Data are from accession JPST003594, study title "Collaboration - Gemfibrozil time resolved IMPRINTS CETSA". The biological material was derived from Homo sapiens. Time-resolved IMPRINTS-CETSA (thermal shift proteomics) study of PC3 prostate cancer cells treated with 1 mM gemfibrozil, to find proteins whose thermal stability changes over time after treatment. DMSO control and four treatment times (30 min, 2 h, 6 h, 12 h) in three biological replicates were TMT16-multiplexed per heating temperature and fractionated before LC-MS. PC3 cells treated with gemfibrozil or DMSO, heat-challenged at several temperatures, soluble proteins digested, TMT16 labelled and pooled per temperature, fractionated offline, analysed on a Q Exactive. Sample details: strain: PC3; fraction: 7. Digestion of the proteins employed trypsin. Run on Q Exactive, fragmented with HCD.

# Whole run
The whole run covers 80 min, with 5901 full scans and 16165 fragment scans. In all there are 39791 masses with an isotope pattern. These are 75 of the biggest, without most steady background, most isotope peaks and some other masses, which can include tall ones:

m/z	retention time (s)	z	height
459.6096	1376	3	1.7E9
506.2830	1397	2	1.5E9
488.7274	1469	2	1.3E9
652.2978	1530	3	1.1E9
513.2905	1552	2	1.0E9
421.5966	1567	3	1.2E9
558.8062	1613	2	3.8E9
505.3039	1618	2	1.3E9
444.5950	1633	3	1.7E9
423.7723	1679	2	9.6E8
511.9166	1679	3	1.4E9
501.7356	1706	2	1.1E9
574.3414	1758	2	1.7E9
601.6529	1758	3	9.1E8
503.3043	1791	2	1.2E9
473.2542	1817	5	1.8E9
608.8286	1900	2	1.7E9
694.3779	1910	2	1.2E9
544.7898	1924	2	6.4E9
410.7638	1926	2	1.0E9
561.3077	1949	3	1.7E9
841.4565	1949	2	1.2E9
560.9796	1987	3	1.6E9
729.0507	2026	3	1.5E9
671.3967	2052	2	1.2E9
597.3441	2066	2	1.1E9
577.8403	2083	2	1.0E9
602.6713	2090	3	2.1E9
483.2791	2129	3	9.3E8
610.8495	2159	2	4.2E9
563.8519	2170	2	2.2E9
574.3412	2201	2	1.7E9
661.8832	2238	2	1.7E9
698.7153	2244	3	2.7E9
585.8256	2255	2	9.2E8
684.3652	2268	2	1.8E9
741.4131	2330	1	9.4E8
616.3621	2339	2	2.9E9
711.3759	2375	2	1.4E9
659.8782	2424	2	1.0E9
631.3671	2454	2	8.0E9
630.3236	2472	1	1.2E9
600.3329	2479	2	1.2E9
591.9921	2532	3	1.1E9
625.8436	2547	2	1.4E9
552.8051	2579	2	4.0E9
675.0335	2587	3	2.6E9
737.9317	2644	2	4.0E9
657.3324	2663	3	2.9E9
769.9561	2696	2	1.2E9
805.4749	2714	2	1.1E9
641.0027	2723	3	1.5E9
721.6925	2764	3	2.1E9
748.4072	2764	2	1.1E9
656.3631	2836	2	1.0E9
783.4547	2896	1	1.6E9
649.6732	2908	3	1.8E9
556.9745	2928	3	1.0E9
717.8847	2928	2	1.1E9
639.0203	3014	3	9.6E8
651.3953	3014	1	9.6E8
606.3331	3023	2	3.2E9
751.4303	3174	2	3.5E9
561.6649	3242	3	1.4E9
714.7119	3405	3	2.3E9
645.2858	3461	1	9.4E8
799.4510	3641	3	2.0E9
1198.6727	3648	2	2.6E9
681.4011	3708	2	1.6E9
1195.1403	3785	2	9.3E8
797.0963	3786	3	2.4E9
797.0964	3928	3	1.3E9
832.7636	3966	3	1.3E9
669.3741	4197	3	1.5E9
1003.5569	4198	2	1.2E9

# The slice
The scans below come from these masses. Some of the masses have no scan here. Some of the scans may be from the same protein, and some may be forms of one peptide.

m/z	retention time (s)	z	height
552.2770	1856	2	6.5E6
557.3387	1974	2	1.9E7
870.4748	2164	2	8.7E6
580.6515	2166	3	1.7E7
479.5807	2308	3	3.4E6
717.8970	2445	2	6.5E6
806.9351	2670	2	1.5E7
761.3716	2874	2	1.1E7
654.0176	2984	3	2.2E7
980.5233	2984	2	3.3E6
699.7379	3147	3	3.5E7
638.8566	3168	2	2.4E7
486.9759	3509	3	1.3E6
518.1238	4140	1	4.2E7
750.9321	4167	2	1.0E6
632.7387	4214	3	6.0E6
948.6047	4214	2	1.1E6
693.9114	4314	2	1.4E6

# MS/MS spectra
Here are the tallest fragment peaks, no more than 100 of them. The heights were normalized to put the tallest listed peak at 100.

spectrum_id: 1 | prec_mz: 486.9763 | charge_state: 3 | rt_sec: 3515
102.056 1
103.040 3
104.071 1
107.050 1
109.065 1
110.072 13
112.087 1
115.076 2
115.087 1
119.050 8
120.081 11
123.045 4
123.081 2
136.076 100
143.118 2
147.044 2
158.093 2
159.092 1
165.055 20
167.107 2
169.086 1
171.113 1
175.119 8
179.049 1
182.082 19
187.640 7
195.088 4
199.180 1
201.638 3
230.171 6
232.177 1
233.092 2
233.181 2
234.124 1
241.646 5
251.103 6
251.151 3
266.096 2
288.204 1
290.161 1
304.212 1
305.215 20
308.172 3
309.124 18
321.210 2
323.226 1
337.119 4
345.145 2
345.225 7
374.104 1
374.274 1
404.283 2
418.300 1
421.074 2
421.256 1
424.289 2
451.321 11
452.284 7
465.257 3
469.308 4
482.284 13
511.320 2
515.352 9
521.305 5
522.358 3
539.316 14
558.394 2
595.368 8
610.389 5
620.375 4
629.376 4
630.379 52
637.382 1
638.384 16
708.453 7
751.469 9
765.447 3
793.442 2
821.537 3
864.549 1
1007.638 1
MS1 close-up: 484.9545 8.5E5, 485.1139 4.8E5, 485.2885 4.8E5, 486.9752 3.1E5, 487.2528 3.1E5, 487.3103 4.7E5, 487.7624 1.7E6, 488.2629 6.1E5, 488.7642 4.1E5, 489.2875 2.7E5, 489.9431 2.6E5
Peptide: [TMTpro]-FSVLLLHGIR (confident)
Assigned peaks: 110.072 -> immonium H, 112.087 -> immonium R-NH3, 120.081 -> immonium F, 158.093 -> y1-NH3, 175.119 -> y1, 241.646 -> y4 2+, 288.204 -> y2, 305.215 -> whole tag, 308.172 -> int(LHG), 345.225 -> y3, 421.256 -> int(LLHG), 424.289 -> a1, 452.284 -> b1, 465.257 -> y4-NH3, 482.284 -> y4, 511.320 -> a2, 521.305 -> b2-H2O, 539.316 -> b2, 595.368 -> y5, 610.389 -> a3, 620.375 -> b3-H2O, 638.384 -> b3, 708.453 -> y6, 751.469 -> b4, 821.537 -> y7, 864.549 -> b5, 1007.638 -> y9

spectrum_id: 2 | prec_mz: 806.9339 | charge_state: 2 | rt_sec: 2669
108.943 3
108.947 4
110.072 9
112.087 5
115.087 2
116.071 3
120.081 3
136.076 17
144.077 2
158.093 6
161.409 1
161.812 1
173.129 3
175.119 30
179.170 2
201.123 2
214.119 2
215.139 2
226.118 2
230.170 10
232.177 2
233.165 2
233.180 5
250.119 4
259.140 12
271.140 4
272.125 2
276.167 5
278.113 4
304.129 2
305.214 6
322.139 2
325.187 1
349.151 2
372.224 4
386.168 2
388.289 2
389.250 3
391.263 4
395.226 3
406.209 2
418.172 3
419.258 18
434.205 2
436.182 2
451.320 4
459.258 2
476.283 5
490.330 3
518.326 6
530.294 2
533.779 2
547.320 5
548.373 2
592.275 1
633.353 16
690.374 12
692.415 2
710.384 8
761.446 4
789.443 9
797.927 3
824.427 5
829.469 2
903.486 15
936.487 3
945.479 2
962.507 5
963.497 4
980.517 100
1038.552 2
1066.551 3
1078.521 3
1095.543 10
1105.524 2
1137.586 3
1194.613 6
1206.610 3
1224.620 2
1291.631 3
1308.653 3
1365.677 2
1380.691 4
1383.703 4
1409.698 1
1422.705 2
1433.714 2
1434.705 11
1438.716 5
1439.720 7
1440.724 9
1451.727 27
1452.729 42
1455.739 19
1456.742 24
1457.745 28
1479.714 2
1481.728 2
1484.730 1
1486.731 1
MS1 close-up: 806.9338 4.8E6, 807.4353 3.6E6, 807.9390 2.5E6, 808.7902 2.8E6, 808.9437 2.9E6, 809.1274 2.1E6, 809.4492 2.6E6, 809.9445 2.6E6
Peptide: [TMTpro]-NVDGVNYASITR (confident)
Assigned peaks: 112.087 -> immonium R-NH3, 136.076 -> immonium Y, 158.093 -> y1-NH3, 173.129 -> int(SI-CO), 175.119 -> y1, 201.123 -> int(SI), 214.119 -> int(VN), 215.139 -> int(IT), 250.119 -> int(NY-CO), 259.140 -> y2-NH3, 271.140 -> int(GVN), 272.125 -> int(VDG), 276.167 -> y2, 278.113 -> int(NY), 304.129 -> int(YAS-H2O), 305.214 -> whole tag, 322.139 -> int(YAS), 349.151 -> int(NYA), 372.224 -> y3-NH3, 386.168 -> int(DGVN), 389.250 -> y3, 391.263 -> a1, 419.258 -> b1, 434.205 -> int(GVNY), 436.182 -> int(NYAS), 459.258 -> y4-NH3, 476.283 -> y4, 490.330 -> a2, 518.326 -> b2, 530.294 -> y5-NH3, 547.320 -> y5, 633.353 -> b3, 690.374 -> b4, 710.384 -> y6, 761.446 -> a5, 789.443 -> b5, 797.927 -> prec-H2O 2+, 824.427 -> y7, 903.486 -> b6, 962.507 -> y9-H2O, 963.497 -> y9-NH3, 980.517 -> y9, 1038.552 -> a7, 1066.551 -> b7, 1078.521 -> y10-NH3, 1095.543 -> y10, 1137.586 -> b8, 1194.613 -> y11, 1206.610 -> b9-H2O, 1224.620 -> b9

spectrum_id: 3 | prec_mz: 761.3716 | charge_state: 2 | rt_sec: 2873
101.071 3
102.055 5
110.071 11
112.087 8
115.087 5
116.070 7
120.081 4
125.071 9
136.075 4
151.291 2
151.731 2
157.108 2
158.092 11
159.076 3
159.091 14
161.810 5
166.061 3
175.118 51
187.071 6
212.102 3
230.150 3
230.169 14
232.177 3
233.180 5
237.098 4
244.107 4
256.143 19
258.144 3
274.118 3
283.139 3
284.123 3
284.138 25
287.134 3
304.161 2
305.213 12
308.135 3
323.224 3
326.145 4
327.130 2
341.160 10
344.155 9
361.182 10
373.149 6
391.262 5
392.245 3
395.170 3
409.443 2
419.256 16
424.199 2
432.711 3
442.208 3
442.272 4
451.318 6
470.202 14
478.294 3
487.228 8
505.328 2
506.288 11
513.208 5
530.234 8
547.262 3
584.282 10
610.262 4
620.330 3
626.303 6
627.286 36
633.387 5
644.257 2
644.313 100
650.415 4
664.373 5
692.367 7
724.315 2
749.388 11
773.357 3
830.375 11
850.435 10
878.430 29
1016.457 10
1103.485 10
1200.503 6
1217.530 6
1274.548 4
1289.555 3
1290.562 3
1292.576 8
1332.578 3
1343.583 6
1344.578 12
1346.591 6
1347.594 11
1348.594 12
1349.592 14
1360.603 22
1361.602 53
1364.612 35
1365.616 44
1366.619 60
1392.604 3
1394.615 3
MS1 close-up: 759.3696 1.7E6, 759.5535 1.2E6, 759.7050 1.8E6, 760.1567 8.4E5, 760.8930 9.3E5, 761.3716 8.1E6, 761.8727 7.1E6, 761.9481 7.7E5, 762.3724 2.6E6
Peptide: [TMTpro]-NSWGEPWGER (confident)
Assigned peaks: 102.055 -> immonium E, 112.087 -> immonium R-NH3, 157.108 -> y1-H2O, 158.092 -> y1-NH3, 159.091 -> immonium W, 175.118 -> y1, 284.123 -> int(GEP), 287.134 -> y2-NH3, 304.161 -> y2, 305.213 -> whole tag, 341.160 -> int(PWG), 344.155 -> y3-NH3, 361.182 -> y3, 373.149 -> int(WGE), 391.262 -> a1, 419.256 -> b1, 470.202 -> int(WGEP), 478.294 -> a2, 506.288 -> b2, 530.234 -> y4-NH3, 547.262 -> y4, 626.303 -> y5-H2O, 627.286 -> y5-NH3, 644.313 -> y5, 664.373 -> a3, 692.367 -> b3, 749.388 -> b4, 773.357 -> y6, 830.375 -> y7, 850.435 -> a5, 878.430 -> b5, 1016.457 -> y8, 1103.485 -> y9

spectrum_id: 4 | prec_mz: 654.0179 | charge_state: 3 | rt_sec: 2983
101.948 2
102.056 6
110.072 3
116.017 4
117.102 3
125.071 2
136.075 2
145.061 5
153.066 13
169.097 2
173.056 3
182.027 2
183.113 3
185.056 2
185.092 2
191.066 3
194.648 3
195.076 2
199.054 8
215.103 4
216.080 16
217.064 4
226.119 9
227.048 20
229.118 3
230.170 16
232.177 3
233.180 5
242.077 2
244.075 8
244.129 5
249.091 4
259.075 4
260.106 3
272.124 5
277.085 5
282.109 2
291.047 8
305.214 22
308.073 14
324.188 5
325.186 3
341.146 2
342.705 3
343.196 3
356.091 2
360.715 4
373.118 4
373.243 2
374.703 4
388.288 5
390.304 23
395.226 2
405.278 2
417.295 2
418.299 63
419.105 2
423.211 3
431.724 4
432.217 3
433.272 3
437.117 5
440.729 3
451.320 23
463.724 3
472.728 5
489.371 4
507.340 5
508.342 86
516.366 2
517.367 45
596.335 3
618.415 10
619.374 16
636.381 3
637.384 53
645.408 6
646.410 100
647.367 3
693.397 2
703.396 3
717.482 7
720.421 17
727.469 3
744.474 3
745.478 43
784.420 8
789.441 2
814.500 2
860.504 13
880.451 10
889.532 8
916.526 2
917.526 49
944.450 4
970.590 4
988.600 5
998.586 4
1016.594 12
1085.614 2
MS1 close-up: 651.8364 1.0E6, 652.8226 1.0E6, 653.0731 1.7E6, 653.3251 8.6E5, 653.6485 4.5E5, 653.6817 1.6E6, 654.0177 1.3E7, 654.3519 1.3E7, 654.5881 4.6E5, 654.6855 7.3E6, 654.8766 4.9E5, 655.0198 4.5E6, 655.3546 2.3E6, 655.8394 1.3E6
Peptide: [TMTpro]-IVEVN[Deamidated]GVC[Carbamidomethyl]M[Oxidation]EGK[TMTpro] (confident)
Assigned peaks: 102.056 -> immonium E, 145.061 -> int(N[Deamidated]G-CO), 173.056 -> int(N[Deamidated]G), 215.103 -> int(VN[Deamidated]), 229.118 -> int(VE), 249.091 -> int(M[Oxidation]E-CO), 259.075 -> int(M[Oxidation]E-H2O), 260.106 -> int(VC[Carbamidomethyl]), 272.124 -> int(VN[Deamidated]G), 277.085 -> int(M[Oxidation]E), 305.214 -> whole tag, 308.073 -> int(C[Carbamidomethyl]M[Oxidation]), 390.304 -> a1, 418.299 -> b1, 419.105 -> int(C[Carbamidomethyl]M[Oxidation]E-H2O), 437.117 -> int(C[Carbamidomethyl]M[Oxidation]E), 440.729 -> y5-CH4SO 2+, 451.320 -> y1, 463.724 -> y5-H2O 2+, 472.728 -> y5 2+, 489.371 -> a2, 508.342 -> y2, 517.367 -> b2, 618.415 -> a3, 619.374 -> y3-H2O, 637.384 -> y3, 646.410 -> b3, 717.482 -> a4, 720.421 -> y4-CH4SO, 727.469 -> b4-H2O, 745.478 -> b4, 784.420 -> y4, 860.504 -> b5, 880.451 -> y5-CH4SO, 889.532 -> a6, 917.526 -> b6, 944.450 -> y5, 988.600 -> a7, 998.586 -> b7-H2O, 1016.594 -> b7

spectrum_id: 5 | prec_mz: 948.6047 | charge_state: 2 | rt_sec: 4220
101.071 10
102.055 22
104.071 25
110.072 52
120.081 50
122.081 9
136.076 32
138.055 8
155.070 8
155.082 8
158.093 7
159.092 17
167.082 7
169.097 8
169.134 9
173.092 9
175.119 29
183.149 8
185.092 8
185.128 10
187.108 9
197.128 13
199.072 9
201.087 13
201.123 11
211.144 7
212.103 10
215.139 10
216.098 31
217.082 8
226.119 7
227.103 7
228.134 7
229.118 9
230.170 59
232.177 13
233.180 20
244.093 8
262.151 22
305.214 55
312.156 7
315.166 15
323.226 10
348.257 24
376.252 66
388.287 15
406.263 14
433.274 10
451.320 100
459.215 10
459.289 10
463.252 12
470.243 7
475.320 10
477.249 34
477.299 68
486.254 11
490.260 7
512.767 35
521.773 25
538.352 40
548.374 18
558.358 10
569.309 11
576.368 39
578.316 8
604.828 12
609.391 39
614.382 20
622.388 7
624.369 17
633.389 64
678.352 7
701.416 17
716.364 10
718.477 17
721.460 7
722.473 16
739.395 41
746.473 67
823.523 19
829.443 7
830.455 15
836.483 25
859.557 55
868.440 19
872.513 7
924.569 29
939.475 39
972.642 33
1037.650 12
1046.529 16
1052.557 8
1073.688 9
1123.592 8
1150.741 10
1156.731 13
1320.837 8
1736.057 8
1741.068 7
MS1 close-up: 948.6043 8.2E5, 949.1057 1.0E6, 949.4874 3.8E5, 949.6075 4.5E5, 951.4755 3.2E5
Peptide: [TMTpro]-ATVGILITTIASK[TMTpro] (confident)
Assigned peaks: 305.214 -> whole tag, 348.257 -> a1, 376.252 -> b1, 451.320 -> y1, 459.289 -> b2-H2O, 477.299 -> b2, 538.352 -> y2, 548.374 -> a3, 558.358 -> b3-H2O, 576.368 -> b3, 609.391 -> y3, 633.389 -> b4, 718.477 -> a5, 722.473 -> y4, 746.473 -> b5, 823.523 -> y5, 859.557 -> b6, 924.569 -> y6, 972.642 -> b7, 1037.650 -> y7, 1073.688 -> b8, 1150.741 -> y8, 1156.731 -> b9-H2O, 1320.837 -> y10

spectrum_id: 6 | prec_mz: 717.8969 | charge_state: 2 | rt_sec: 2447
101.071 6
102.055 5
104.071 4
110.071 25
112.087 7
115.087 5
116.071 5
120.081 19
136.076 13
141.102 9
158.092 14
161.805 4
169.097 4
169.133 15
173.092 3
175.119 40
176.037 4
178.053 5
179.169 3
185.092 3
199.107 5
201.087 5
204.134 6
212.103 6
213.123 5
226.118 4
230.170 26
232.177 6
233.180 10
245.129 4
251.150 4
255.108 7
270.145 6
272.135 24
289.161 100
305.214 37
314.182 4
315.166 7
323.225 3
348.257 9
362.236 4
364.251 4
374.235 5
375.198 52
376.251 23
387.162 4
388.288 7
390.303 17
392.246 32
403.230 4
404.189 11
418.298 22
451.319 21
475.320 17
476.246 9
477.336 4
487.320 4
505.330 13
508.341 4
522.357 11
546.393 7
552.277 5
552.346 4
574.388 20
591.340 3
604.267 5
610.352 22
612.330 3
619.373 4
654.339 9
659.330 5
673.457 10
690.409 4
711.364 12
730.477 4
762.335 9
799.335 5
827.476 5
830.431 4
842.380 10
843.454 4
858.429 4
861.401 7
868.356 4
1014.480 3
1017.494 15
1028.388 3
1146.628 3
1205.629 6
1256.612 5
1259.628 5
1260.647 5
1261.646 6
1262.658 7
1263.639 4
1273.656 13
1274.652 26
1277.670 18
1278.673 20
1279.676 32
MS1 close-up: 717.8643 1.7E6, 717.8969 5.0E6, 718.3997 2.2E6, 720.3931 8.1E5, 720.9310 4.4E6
Peptide: [TMTpro]-IGVVGTAEDNR (confident)
Assigned peaks: 102.055 -> immonium E, 112.087 -> immonium R-NH3, 158.092 -> y1-NH3, 175.119 -> y1, 272.135 -> y2-NH3, 289.161 -> y2, 305.214 -> whole tag, 387.162 -> y3-NH3, 390.303 -> a1, 404.189 -> y3, 418.298 -> b1, 475.320 -> b2, 546.393 -> a3, 574.388 -> b3, 604.267 -> y5, 673.457 -> b4, 730.477 -> b5, 762.335 -> y7, 861.401 -> y8, 1017.494 -> y10, 1146.628 -> b9

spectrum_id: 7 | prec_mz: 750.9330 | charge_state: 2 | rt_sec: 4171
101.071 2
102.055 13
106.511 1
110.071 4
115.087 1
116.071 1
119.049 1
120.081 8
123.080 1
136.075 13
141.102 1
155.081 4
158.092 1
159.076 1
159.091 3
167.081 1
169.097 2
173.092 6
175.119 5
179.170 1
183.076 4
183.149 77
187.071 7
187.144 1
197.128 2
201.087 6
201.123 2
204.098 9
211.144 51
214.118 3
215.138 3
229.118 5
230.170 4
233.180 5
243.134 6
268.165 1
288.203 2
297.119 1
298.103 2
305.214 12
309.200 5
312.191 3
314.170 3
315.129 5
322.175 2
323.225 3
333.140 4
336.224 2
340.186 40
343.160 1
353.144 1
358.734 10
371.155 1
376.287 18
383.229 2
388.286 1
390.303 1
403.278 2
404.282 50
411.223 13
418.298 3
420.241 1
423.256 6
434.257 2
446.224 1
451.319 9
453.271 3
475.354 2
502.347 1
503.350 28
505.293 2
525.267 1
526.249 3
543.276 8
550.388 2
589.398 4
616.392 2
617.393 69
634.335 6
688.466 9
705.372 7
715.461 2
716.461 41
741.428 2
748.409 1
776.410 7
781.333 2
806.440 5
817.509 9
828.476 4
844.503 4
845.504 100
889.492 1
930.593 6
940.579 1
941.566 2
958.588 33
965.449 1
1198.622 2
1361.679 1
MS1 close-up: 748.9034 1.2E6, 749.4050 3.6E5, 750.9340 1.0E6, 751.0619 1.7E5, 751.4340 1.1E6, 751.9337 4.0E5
Peptide: [TMTpro]-VVNVELPIEAN (confident)
Assigned peaks: 102.055 -> immonium E, 173.092 -> int(EA-CO), 183.076 -> int(EA-H2O), 183.149 -> int(LP-CO), 187.071 -> y2-NH3, 201.087 -> int(EA), 201.123 -> int(VE-CO), 204.098 -> y2, 211.144 -> int(LP), 214.118 -> int(VN), 215.138 -> int(EL-CO), 229.118 -> int(VE), 243.134 -> int(EL), 305.214 -> whole tag, 314.170 -> int(IEA), 315.129 -> y3-H2O, 322.175 -> int(ELP-H2O), 333.140 -> y3, 340.186 -> int(ELP), 343.160 -> int(NVE), 376.287 -> a1, 404.282 -> b1, 411.223 -> int(PIEA), 446.224 -> y4, 453.271 -> int(ELPI), 475.354 -> a2, 503.350 -> b2, 525.267 -> y5-H2O, 526.249 -> y5-NH3, 543.276 -> y5, 589.398 -> a3, 617.393 -> b3, 688.466 -> a4, 716.461 -> b4, 817.509 -> a5, 828.476 -> b5-NH3, 845.504 -> b5, 930.593 -> a6, 940.579 -> b6-H2O, 941.566 -> b6-NH3, 958.588 -> b6

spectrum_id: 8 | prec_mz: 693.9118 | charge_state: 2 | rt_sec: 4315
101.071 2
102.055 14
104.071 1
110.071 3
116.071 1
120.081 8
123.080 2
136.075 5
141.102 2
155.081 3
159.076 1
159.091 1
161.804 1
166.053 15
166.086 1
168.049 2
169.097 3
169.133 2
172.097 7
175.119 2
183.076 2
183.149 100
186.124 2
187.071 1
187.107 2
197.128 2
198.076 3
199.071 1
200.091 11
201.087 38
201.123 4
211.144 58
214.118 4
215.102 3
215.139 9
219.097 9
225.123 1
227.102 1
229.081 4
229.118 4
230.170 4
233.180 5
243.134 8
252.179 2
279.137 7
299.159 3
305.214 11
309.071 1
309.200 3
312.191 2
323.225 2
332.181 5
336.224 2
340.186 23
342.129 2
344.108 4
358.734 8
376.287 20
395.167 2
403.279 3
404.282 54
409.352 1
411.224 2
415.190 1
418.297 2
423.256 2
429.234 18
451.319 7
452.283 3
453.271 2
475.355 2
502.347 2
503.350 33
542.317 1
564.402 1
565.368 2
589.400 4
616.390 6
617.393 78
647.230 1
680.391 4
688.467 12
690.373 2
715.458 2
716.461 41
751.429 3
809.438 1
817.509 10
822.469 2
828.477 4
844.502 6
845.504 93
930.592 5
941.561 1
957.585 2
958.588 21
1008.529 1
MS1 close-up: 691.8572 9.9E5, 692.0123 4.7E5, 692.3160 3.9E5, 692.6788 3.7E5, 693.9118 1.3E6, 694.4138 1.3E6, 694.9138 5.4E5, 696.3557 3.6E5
Against scan 7, this peptide measures about 114.04 Da lighter. Recurring here: scan 7's b1, b2, b3, b4, b5 and b6. Moved by the same mass: that scan's y3 to 219.097 (y2 here), y4 to 332.181 (y3 here), y5 to 429.234 (y4 here).
Peptide: [TMTpro]-VVNVELPIEA (confident)
Assigned peaks: 102.055 -> immonium E, 183.149 -> int(LP-CO), 186.124 -> int(VN-CO), 201.087 -> y2-H2O, 201.123 -> int(VE-CO), 211.144 -> int(LP), 214.118 -> int(VN), 215.139 -> int(EL-CO), 219.097 -> y2, 225.123 -> int(EL-H2O), 229.118 -> int(VE), 243.134 -> int(EL), 305.214 -> whole tag, 332.181 -> y3, 340.186 -> int(ELP), 376.287 -> a1, 404.282 -> b1, 411.224 -> y4-H2O, 429.234 -> y4, 453.271 -> int(ELPI), 475.355 -> a2, 503.350 -> b2, 542.317 -> y5, 589.400 -> a3, 617.393 -> b3, 688.467 -> a4, 716.461 -> b4, 817.509 -> a5, 828.477 -> b5-NH3, 845.504 -> b5, 930.592 -> a6, 941.561 -> b6-NH3, 958.588 -> b6

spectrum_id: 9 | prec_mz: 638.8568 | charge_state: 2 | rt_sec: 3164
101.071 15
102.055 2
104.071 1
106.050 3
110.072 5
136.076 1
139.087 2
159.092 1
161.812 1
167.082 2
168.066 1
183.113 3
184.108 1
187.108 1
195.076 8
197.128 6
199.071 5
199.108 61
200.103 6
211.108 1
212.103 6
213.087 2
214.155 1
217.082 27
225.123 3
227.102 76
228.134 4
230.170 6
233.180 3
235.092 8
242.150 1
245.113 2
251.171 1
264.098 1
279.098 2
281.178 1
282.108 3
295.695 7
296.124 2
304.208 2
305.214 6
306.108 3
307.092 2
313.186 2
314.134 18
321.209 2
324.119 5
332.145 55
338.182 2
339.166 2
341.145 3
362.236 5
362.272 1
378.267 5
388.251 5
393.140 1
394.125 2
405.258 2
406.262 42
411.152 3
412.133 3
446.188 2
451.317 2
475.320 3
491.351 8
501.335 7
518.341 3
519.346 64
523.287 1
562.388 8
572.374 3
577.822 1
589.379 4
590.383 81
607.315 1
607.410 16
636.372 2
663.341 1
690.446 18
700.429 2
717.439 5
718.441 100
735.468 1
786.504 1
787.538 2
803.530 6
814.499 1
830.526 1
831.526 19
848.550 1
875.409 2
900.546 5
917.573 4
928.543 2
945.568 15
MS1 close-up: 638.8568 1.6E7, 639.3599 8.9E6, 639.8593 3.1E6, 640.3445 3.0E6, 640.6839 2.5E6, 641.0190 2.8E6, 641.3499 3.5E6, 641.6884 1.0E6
Peptide: [TMTpro]-TLAQLNPES (confident)
Assigned peaks: 101.071 -> immonium Q, 102.055 -> immonium E, 106.050 -> y1, 184.108 -> int(NP-CO), 199.108 -> int(PE-CO), 200.103 -> int(AQ), 212.103 -> int(NP), 214.155 -> int(QL-CO), 217.082 -> y2-H2O, 227.102 -> int(PE), 228.134 -> int(LN), 235.092 -> y2, 242.150 -> int(QL), 305.214 -> whole tag, 313.186 -> int(LAQ), 314.134 -> y3-H2O, 332.145 -> y3, 341.145 -> int(NPE), 378.267 -> a1, 406.262 -> b1, 446.188 -> y4, 491.351 -> a2, 501.335 -> b2-H2O, 519.346 -> b2, 562.388 -> a3, 572.374 -> b3-H2O, 590.383 -> b3, 690.446 -> a4, 700.429 -> b4-H2O, 718.441 -> b4, 803.530 -> a5, 814.499 -> b5-NH3, 831.526 -> b5, 917.573 -> a6, 928.543 -> b6-NH3, 945.568 -> b6

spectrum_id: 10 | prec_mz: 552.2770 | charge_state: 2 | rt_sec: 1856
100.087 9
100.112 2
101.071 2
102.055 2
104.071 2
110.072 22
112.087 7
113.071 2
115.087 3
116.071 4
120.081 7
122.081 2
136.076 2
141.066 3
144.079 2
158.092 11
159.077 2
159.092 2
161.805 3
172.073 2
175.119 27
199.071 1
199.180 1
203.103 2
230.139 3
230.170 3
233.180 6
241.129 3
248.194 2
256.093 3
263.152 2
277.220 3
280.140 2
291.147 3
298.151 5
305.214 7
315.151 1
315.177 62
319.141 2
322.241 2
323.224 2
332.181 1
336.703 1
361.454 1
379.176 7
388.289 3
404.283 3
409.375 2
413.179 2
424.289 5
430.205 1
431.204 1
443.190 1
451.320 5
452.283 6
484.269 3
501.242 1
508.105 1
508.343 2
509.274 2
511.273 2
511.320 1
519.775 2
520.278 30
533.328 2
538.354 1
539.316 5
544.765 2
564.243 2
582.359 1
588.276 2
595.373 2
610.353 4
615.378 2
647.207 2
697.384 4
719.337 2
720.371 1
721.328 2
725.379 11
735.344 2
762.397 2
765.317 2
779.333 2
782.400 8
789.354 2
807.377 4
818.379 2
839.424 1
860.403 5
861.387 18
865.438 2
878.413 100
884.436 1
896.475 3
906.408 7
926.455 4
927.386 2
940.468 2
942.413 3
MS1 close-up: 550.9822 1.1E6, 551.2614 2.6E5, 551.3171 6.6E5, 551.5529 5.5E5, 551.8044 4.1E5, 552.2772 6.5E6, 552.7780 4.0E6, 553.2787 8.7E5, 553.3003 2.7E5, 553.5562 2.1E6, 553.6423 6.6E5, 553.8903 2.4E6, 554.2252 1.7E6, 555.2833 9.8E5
Peptide: [TMTpro]-FSADGM[Oxidation]R (probable)
Assigned peaks: 112.087 -> immonium R-NH3, 120.081 -> immonium F, 158.092 -> y1-NH3, 175.119 -> y1, 305.214 -> whole tag, 315.177 -> y3-CH4SO, 379.176 -> y3, 424.289 -> a1, 430.205 -> y4-CH4SO, 452.283 -> b1, 501.242 -> y5-CH4SO, 511.320 -> a2, 520.278 -> prec-CH4SO 2+, 539.316 -> b2, 582.359 -> a3, 588.276 -> y6-CH4SO, 610.353 -> b3, 697.384 -> a4, 725.379 -> b4, 782.400 -> b5, 865.438 -> b6-CH4SO

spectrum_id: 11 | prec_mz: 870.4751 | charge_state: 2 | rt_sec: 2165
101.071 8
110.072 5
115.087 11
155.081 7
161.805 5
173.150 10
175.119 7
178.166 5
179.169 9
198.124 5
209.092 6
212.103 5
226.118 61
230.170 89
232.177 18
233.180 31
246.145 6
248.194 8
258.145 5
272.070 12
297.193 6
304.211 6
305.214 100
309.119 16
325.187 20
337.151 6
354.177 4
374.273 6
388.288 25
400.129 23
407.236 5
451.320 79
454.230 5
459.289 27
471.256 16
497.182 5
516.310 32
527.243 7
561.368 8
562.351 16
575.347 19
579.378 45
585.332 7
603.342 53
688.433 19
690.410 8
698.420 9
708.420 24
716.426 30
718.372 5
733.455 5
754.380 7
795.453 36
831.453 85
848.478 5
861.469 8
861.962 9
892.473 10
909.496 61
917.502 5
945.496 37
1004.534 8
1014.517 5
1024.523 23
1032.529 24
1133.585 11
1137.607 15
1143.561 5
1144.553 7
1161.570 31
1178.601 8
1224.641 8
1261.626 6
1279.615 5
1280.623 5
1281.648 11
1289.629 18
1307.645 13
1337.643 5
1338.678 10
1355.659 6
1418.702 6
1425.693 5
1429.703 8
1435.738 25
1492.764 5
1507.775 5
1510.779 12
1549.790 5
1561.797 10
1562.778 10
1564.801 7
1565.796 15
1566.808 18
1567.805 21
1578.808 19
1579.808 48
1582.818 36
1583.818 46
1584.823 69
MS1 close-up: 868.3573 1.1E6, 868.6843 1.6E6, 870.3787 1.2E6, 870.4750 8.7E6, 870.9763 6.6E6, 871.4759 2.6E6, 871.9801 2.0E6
Peptide: [TMTpro]-PGGSLDNSEQK[TMTpro] (confident)
Assigned peaks: 101.071 -> immonium Q, 258.145 -> int(GSL), 305.214 -> whole tag, 374.273 -> a1, 451.320 -> y1, 459.289 -> b2, 516.310 -> b3, 561.368 -> y2-H2O, 562.351 -> y2-NH3, 575.347 -> a4, 579.378 -> y2, 585.332 -> b4-H2O, 603.342 -> b4, 688.433 -> a5, 690.410 -> y3-H2O, 698.420 -> b5-H2O, 708.420 -> y3, 716.426 -> b5, 795.453 -> y4, 831.453 -> b6, 861.469 -> prec-H2O 2+, 861.962 -> prec-NH3 2+, 892.473 -> y5-NH3, 909.496 -> y5, 917.502 -> a7, 945.496 -> b7, 1004.534 -> a8, 1014.517 -> b8-H2O, 1024.523 -> y6, 1032.529 -> b8, 1137.607 -> y7, 1143.561 -> b9-H2O, 1144.553 -> b9-NH3, 1161.570 -> b9, 1224.641 -> y8, 1261.626 -> a10, 1289.629 -> b10, 1338.678 -> y10

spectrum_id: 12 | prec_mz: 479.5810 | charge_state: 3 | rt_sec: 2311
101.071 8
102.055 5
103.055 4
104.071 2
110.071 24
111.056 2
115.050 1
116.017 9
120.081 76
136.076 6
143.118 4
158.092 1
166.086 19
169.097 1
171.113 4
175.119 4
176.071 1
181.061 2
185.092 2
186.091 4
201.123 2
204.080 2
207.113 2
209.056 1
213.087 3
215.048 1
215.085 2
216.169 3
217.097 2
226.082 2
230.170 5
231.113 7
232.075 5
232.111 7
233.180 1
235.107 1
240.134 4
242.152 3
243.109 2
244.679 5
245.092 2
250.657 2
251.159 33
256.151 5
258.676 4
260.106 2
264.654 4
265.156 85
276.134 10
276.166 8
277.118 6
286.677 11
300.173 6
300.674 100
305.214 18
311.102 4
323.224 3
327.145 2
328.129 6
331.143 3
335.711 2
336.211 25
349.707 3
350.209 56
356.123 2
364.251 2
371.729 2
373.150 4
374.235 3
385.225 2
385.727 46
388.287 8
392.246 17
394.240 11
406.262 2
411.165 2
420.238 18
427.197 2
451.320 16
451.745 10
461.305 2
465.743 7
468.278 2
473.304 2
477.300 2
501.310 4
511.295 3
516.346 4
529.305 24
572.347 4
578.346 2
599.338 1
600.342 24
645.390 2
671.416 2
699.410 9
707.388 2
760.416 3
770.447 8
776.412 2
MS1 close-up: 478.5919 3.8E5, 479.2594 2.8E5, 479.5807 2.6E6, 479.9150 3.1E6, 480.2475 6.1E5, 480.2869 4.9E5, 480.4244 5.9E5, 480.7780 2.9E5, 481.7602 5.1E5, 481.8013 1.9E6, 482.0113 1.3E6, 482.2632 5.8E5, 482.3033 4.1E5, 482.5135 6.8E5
Peptide: [TMTpro]-SHAVAC[Carbamidomethyl]VNQF (confident)
Assigned peaks: 101.071 -> immonium Q, 110.071 -> immonium H, 120.081 -> immonium F, 143.118 -> int(AV-CO), 166.086 -> y1, 171.113 -> int(AV), 204.080 -> int(AC[Carbamidomethyl]-CO), 232.075 -> int(AC[Carbamidomethyl]), 232.111 -> int(C[Carbamidomethyl]V-CO), 243.109 -> int(NQ), 256.151 -> b2-H2O 2+, 260.106 -> int(C[Carbamidomethyl]V), 265.156 -> b2 2+, 276.134 -> y2-H2O, 277.118 -> y2-NH3, 300.674 -> b3 2+, 305.214 -> whole tag, 331.143 -> int(VAC[Carbamidomethyl]), 350.209 -> b4 2+, 364.251 -> a1, 385.727 -> b5 2+, 392.246 -> b1, 465.743 -> b6 2+, 501.310 -> a2, 511.295 -> b2-H2O, 529.305 -> b2, 572.347 -> a3, 600.342 -> b3, 671.416 -> a4, 699.410 -> b4, 770.447 -> b5

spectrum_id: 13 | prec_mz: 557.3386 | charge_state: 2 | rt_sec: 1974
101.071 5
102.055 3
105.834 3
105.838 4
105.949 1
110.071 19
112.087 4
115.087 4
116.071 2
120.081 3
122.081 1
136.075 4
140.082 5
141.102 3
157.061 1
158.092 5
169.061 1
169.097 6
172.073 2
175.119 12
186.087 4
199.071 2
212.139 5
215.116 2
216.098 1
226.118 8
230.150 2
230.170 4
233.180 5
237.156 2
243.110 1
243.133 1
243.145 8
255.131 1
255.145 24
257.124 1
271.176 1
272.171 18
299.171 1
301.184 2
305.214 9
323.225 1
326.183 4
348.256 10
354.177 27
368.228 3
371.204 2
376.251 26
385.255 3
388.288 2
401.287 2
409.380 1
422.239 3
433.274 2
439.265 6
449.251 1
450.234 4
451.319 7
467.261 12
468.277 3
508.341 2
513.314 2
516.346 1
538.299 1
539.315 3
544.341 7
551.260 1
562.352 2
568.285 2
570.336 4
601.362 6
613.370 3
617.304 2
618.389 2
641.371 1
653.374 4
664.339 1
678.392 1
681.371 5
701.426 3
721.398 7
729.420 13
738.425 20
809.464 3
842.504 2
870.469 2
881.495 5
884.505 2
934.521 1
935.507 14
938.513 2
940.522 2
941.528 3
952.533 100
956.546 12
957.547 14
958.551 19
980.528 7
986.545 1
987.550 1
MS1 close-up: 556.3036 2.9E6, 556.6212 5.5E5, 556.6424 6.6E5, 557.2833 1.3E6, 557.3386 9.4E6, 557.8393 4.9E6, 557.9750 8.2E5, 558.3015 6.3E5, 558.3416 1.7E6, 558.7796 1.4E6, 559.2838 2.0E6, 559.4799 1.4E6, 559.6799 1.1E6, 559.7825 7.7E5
Peptide: [TMTpro]-APAGQLPR (confident)
Assigned peaks: 101.071 -> immonium Q, 112.087 -> immonium R-NH3, 158.092 -> y1-NH3, 175.119 -> y1, 226.118 -> int(PAG), 255.145 -> y2-NH3, 257.124 -> int(AGQ), 272.171 -> y2, 299.171 -> int(GQL), 305.214 -> whole tag, 348.256 -> a1, 354.177 -> int(PAGQ), 368.228 -> y3-NH3, 376.251 -> b1, 385.255 -> y3, 467.261 -> int(PAGQL), 513.314 -> y4, 516.346 -> a3, 544.341 -> b3, 570.336 -> y5, 601.362 -> b4, 641.371 -> y6, 701.426 -> a5, 721.398 -> y7-NH3, 729.420 -> b5, 738.425 -> y7, 842.504 -> b6

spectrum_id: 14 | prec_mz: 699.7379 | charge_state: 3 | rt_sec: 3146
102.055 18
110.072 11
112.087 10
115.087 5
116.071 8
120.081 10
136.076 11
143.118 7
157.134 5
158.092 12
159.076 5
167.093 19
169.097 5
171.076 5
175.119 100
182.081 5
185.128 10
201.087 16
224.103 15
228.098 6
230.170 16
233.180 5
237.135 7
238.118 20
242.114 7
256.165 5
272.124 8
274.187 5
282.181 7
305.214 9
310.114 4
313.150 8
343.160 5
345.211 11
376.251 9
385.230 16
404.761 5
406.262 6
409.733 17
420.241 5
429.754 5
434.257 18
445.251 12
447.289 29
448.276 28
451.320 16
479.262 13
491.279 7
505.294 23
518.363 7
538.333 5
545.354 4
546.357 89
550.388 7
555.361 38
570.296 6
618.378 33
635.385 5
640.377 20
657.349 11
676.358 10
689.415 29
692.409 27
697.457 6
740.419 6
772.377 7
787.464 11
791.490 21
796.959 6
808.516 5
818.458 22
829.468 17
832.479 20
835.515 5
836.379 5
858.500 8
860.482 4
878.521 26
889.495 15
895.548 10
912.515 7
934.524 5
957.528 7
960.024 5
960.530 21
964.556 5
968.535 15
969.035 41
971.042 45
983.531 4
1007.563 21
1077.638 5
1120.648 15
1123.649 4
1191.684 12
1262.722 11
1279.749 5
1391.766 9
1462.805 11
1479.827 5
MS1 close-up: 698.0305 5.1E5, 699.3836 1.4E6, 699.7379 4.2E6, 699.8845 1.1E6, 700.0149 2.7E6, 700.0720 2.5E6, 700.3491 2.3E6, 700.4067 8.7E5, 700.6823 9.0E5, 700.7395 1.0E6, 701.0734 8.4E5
Peptide: [TMTpro]-EALAEAALESPRPALVR (confident)
Assigned peaks: 102.055 -> immonium E, 112.087 -> immonium R-NH3, 157.134 -> int(AL-CO), 158.092 -> y1-NH3, 169.097 -> int(PA), 175.119 -> y1, 185.128 -> int(AL), 201.087 -> int(AE), 256.165 -> int(ALA), 272.124 -> int(AEA), 274.187 -> y2, 282.181 -> int(PAL), 305.214 -> whole tag, 343.160 -> int(AEAA), 404.761 -> y7 2+, 406.262 -> a1, 434.257 -> b1, 448.276 -> y8 2+, 505.294 -> b2, 538.333 -> y5-NH3, 555.361 -> y5, 618.378 -> b3, 640.377 -> y12 2+, 689.415 -> b4, 740.419 -> y14 2+, 791.490 -> y7-NH3, 796.959 -> y15 2+, 808.516 -> y7, 818.458 -> b5, 832.479 -> y16 2+, 878.521 -> y8-NH3, 889.495 -> b6, 895.548 -> y8, 912.515 -> b15 2+, 960.530 -> b7, 1007.563 -> y9-NH3, 1120.648 -> y10-NH3, 1191.684 -> y11-NH3, 1262.722 -> y12-NH3, 1279.749 -> y12, 1391.766 -> y13-NH3, 1462.805 -> y14-NH3, 1479.827 -> y14

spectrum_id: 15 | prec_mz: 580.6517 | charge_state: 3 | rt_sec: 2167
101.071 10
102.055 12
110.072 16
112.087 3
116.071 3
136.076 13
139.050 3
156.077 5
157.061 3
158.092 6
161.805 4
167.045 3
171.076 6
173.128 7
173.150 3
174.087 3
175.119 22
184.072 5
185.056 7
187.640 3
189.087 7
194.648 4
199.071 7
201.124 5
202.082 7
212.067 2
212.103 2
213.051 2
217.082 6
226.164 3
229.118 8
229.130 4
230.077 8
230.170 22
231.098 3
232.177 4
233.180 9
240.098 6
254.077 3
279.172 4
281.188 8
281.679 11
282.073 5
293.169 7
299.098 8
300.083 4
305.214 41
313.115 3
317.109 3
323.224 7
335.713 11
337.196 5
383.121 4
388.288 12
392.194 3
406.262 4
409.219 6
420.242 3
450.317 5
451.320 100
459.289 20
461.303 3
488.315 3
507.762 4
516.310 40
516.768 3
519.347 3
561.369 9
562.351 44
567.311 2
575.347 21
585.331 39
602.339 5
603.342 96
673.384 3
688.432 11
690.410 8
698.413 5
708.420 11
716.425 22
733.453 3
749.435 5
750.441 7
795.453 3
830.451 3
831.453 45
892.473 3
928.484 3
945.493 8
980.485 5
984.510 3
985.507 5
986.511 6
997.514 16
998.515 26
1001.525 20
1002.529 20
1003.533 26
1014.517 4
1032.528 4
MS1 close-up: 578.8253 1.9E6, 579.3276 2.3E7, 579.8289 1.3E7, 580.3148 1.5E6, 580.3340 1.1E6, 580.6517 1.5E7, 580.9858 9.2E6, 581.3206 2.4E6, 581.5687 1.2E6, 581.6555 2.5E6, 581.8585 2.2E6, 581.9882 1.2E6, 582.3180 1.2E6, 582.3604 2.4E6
Same neutral mass as scan 11, in a different charge state and at about the same time. The peaks in common include that scan's b4, b5, b6, b7, b8, y1, y3 and y4.
Peptide: [TMTpro]-PGGSLDNSEQK[TMTpro] (confident)
Assigned peaks: 101.071 -> immonium Q, 102.055 -> immonium E, 173.128 -> int(SL-CO), 174.087 -> int(NS-CO), 184.072 -> int(NS-H2O), 189.087 -> int(SE-CO), 199.071 -> int(SE-H2O), 201.124 -> int(SL), 202.082 -> int(NS), 217.082 -> int(SE), 226.164 -> y1 2+, 229.118 -> int(LD), 230.077 -> int(DN), 281.679 -> y2-NH3 2+, 299.098 -> int(DNS-H2O), 305.214 -> whole tag, 317.109 -> int(DNS), 451.320 -> y1, 459.289 -> b2, 488.315 -> a3, 516.310 -> b3, 561.369 -> y2-H2O, 562.351 -> y2-NH3, 575.347 -> a4, 585.331 -> b4-H2O, 603.342 -> b4, 688.432 -> a5, 690.410 -> y3-H2O, 698.413 -> b5-H2O, 708.420 -> y3, 716.425 -> b5, 795.453 -> y4, 831.453 -> b6, 892.473 -> y5-NH3, 945.493 -> b7, 1014.517 -> b8-H2O, 1032.528 -> b8

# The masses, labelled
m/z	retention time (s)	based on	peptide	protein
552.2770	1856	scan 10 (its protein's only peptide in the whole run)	[TMTpro]-FSADGM[Oxidation]R	LARS1 (rests on one peptide)
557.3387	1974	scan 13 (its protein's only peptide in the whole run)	[TMTpro]-APAGQLPR	MCM3 (rests on one peptide)
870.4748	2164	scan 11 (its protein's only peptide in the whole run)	[TMTpro]-PGGSLDNSEQK[TMTpro]	TIMM13 (rests on one peptide)
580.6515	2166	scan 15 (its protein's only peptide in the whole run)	[TMTpro]-PGGSLDNSEQK[TMTpro]	TIMM13 (rests on one peptide)
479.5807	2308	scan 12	[TMTpro]-SHAVAC[Carbamidomethyl]VNQF	TNPO1
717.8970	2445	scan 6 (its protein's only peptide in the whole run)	[TMTpro]-IGVVGTAEDNR	DDT (or a close relative) (rests on one peptide)
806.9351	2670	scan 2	[TMTpro]-NVDGVNYASITR	CTSZ
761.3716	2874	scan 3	[TMTpro]-NSWGEPWGER	CTSZ
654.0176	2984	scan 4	[TMTpro]-IVEVN[Deamidated]GVC[Carbamidomethyl]M[Oxidation]EGK[TMTpro]	NHERF1
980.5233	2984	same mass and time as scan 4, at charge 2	[TMTpro]-IVEVN[Deamidated]GVC[Carbamidomethyl]M[Oxidation]EGK[TMTpro]	NHERF1
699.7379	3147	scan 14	[TMTpro]-EALAEAALESPRPALVR	NHERF1
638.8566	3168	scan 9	[TMTpro]-TLAQLNPES	GPI
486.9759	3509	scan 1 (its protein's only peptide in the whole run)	[TMTpro]-FSVLLLHGIR	ABHD14B (rests on one peptide)
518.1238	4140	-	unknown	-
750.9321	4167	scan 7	[TMTpro]-VVNVELPIEAN	HSPH1
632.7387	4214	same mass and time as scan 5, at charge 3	[TMTpro]-ATVGILITTIASK[TMTpro]	TNPO1
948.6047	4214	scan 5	[TMTpro]-ATVGILITTIASK[TMTpro]	TNPO1
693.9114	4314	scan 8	[TMTpro]-VVNVELPIEA	HSPH1

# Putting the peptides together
- Scans 2 and 3: 2 peptides of Cathepsin Z (CTSZ, Q9UBR2). These scans cover residues 70-81 and 261-270 of its 303 residues.
- Scans 4 and 14: 2 peptides of Na(+)/H(+) exchange regulatory cofactor NHE-RF1 (NHERF1, O14745). These scans cover residues 199-210 and 271-287 of its 358 residues.
- Scans 5 and 12: 2 peptides of Transportin-1 (TNPO1, Q92973). These scans cover residues 116-128 and 200-209 of its 898 residues.
- Scans 7 and 8: 2 peptides of Heat shock protein 105 kDa (HSPH1, Q92598). These scans cover residues 591-601 of its 858 residues.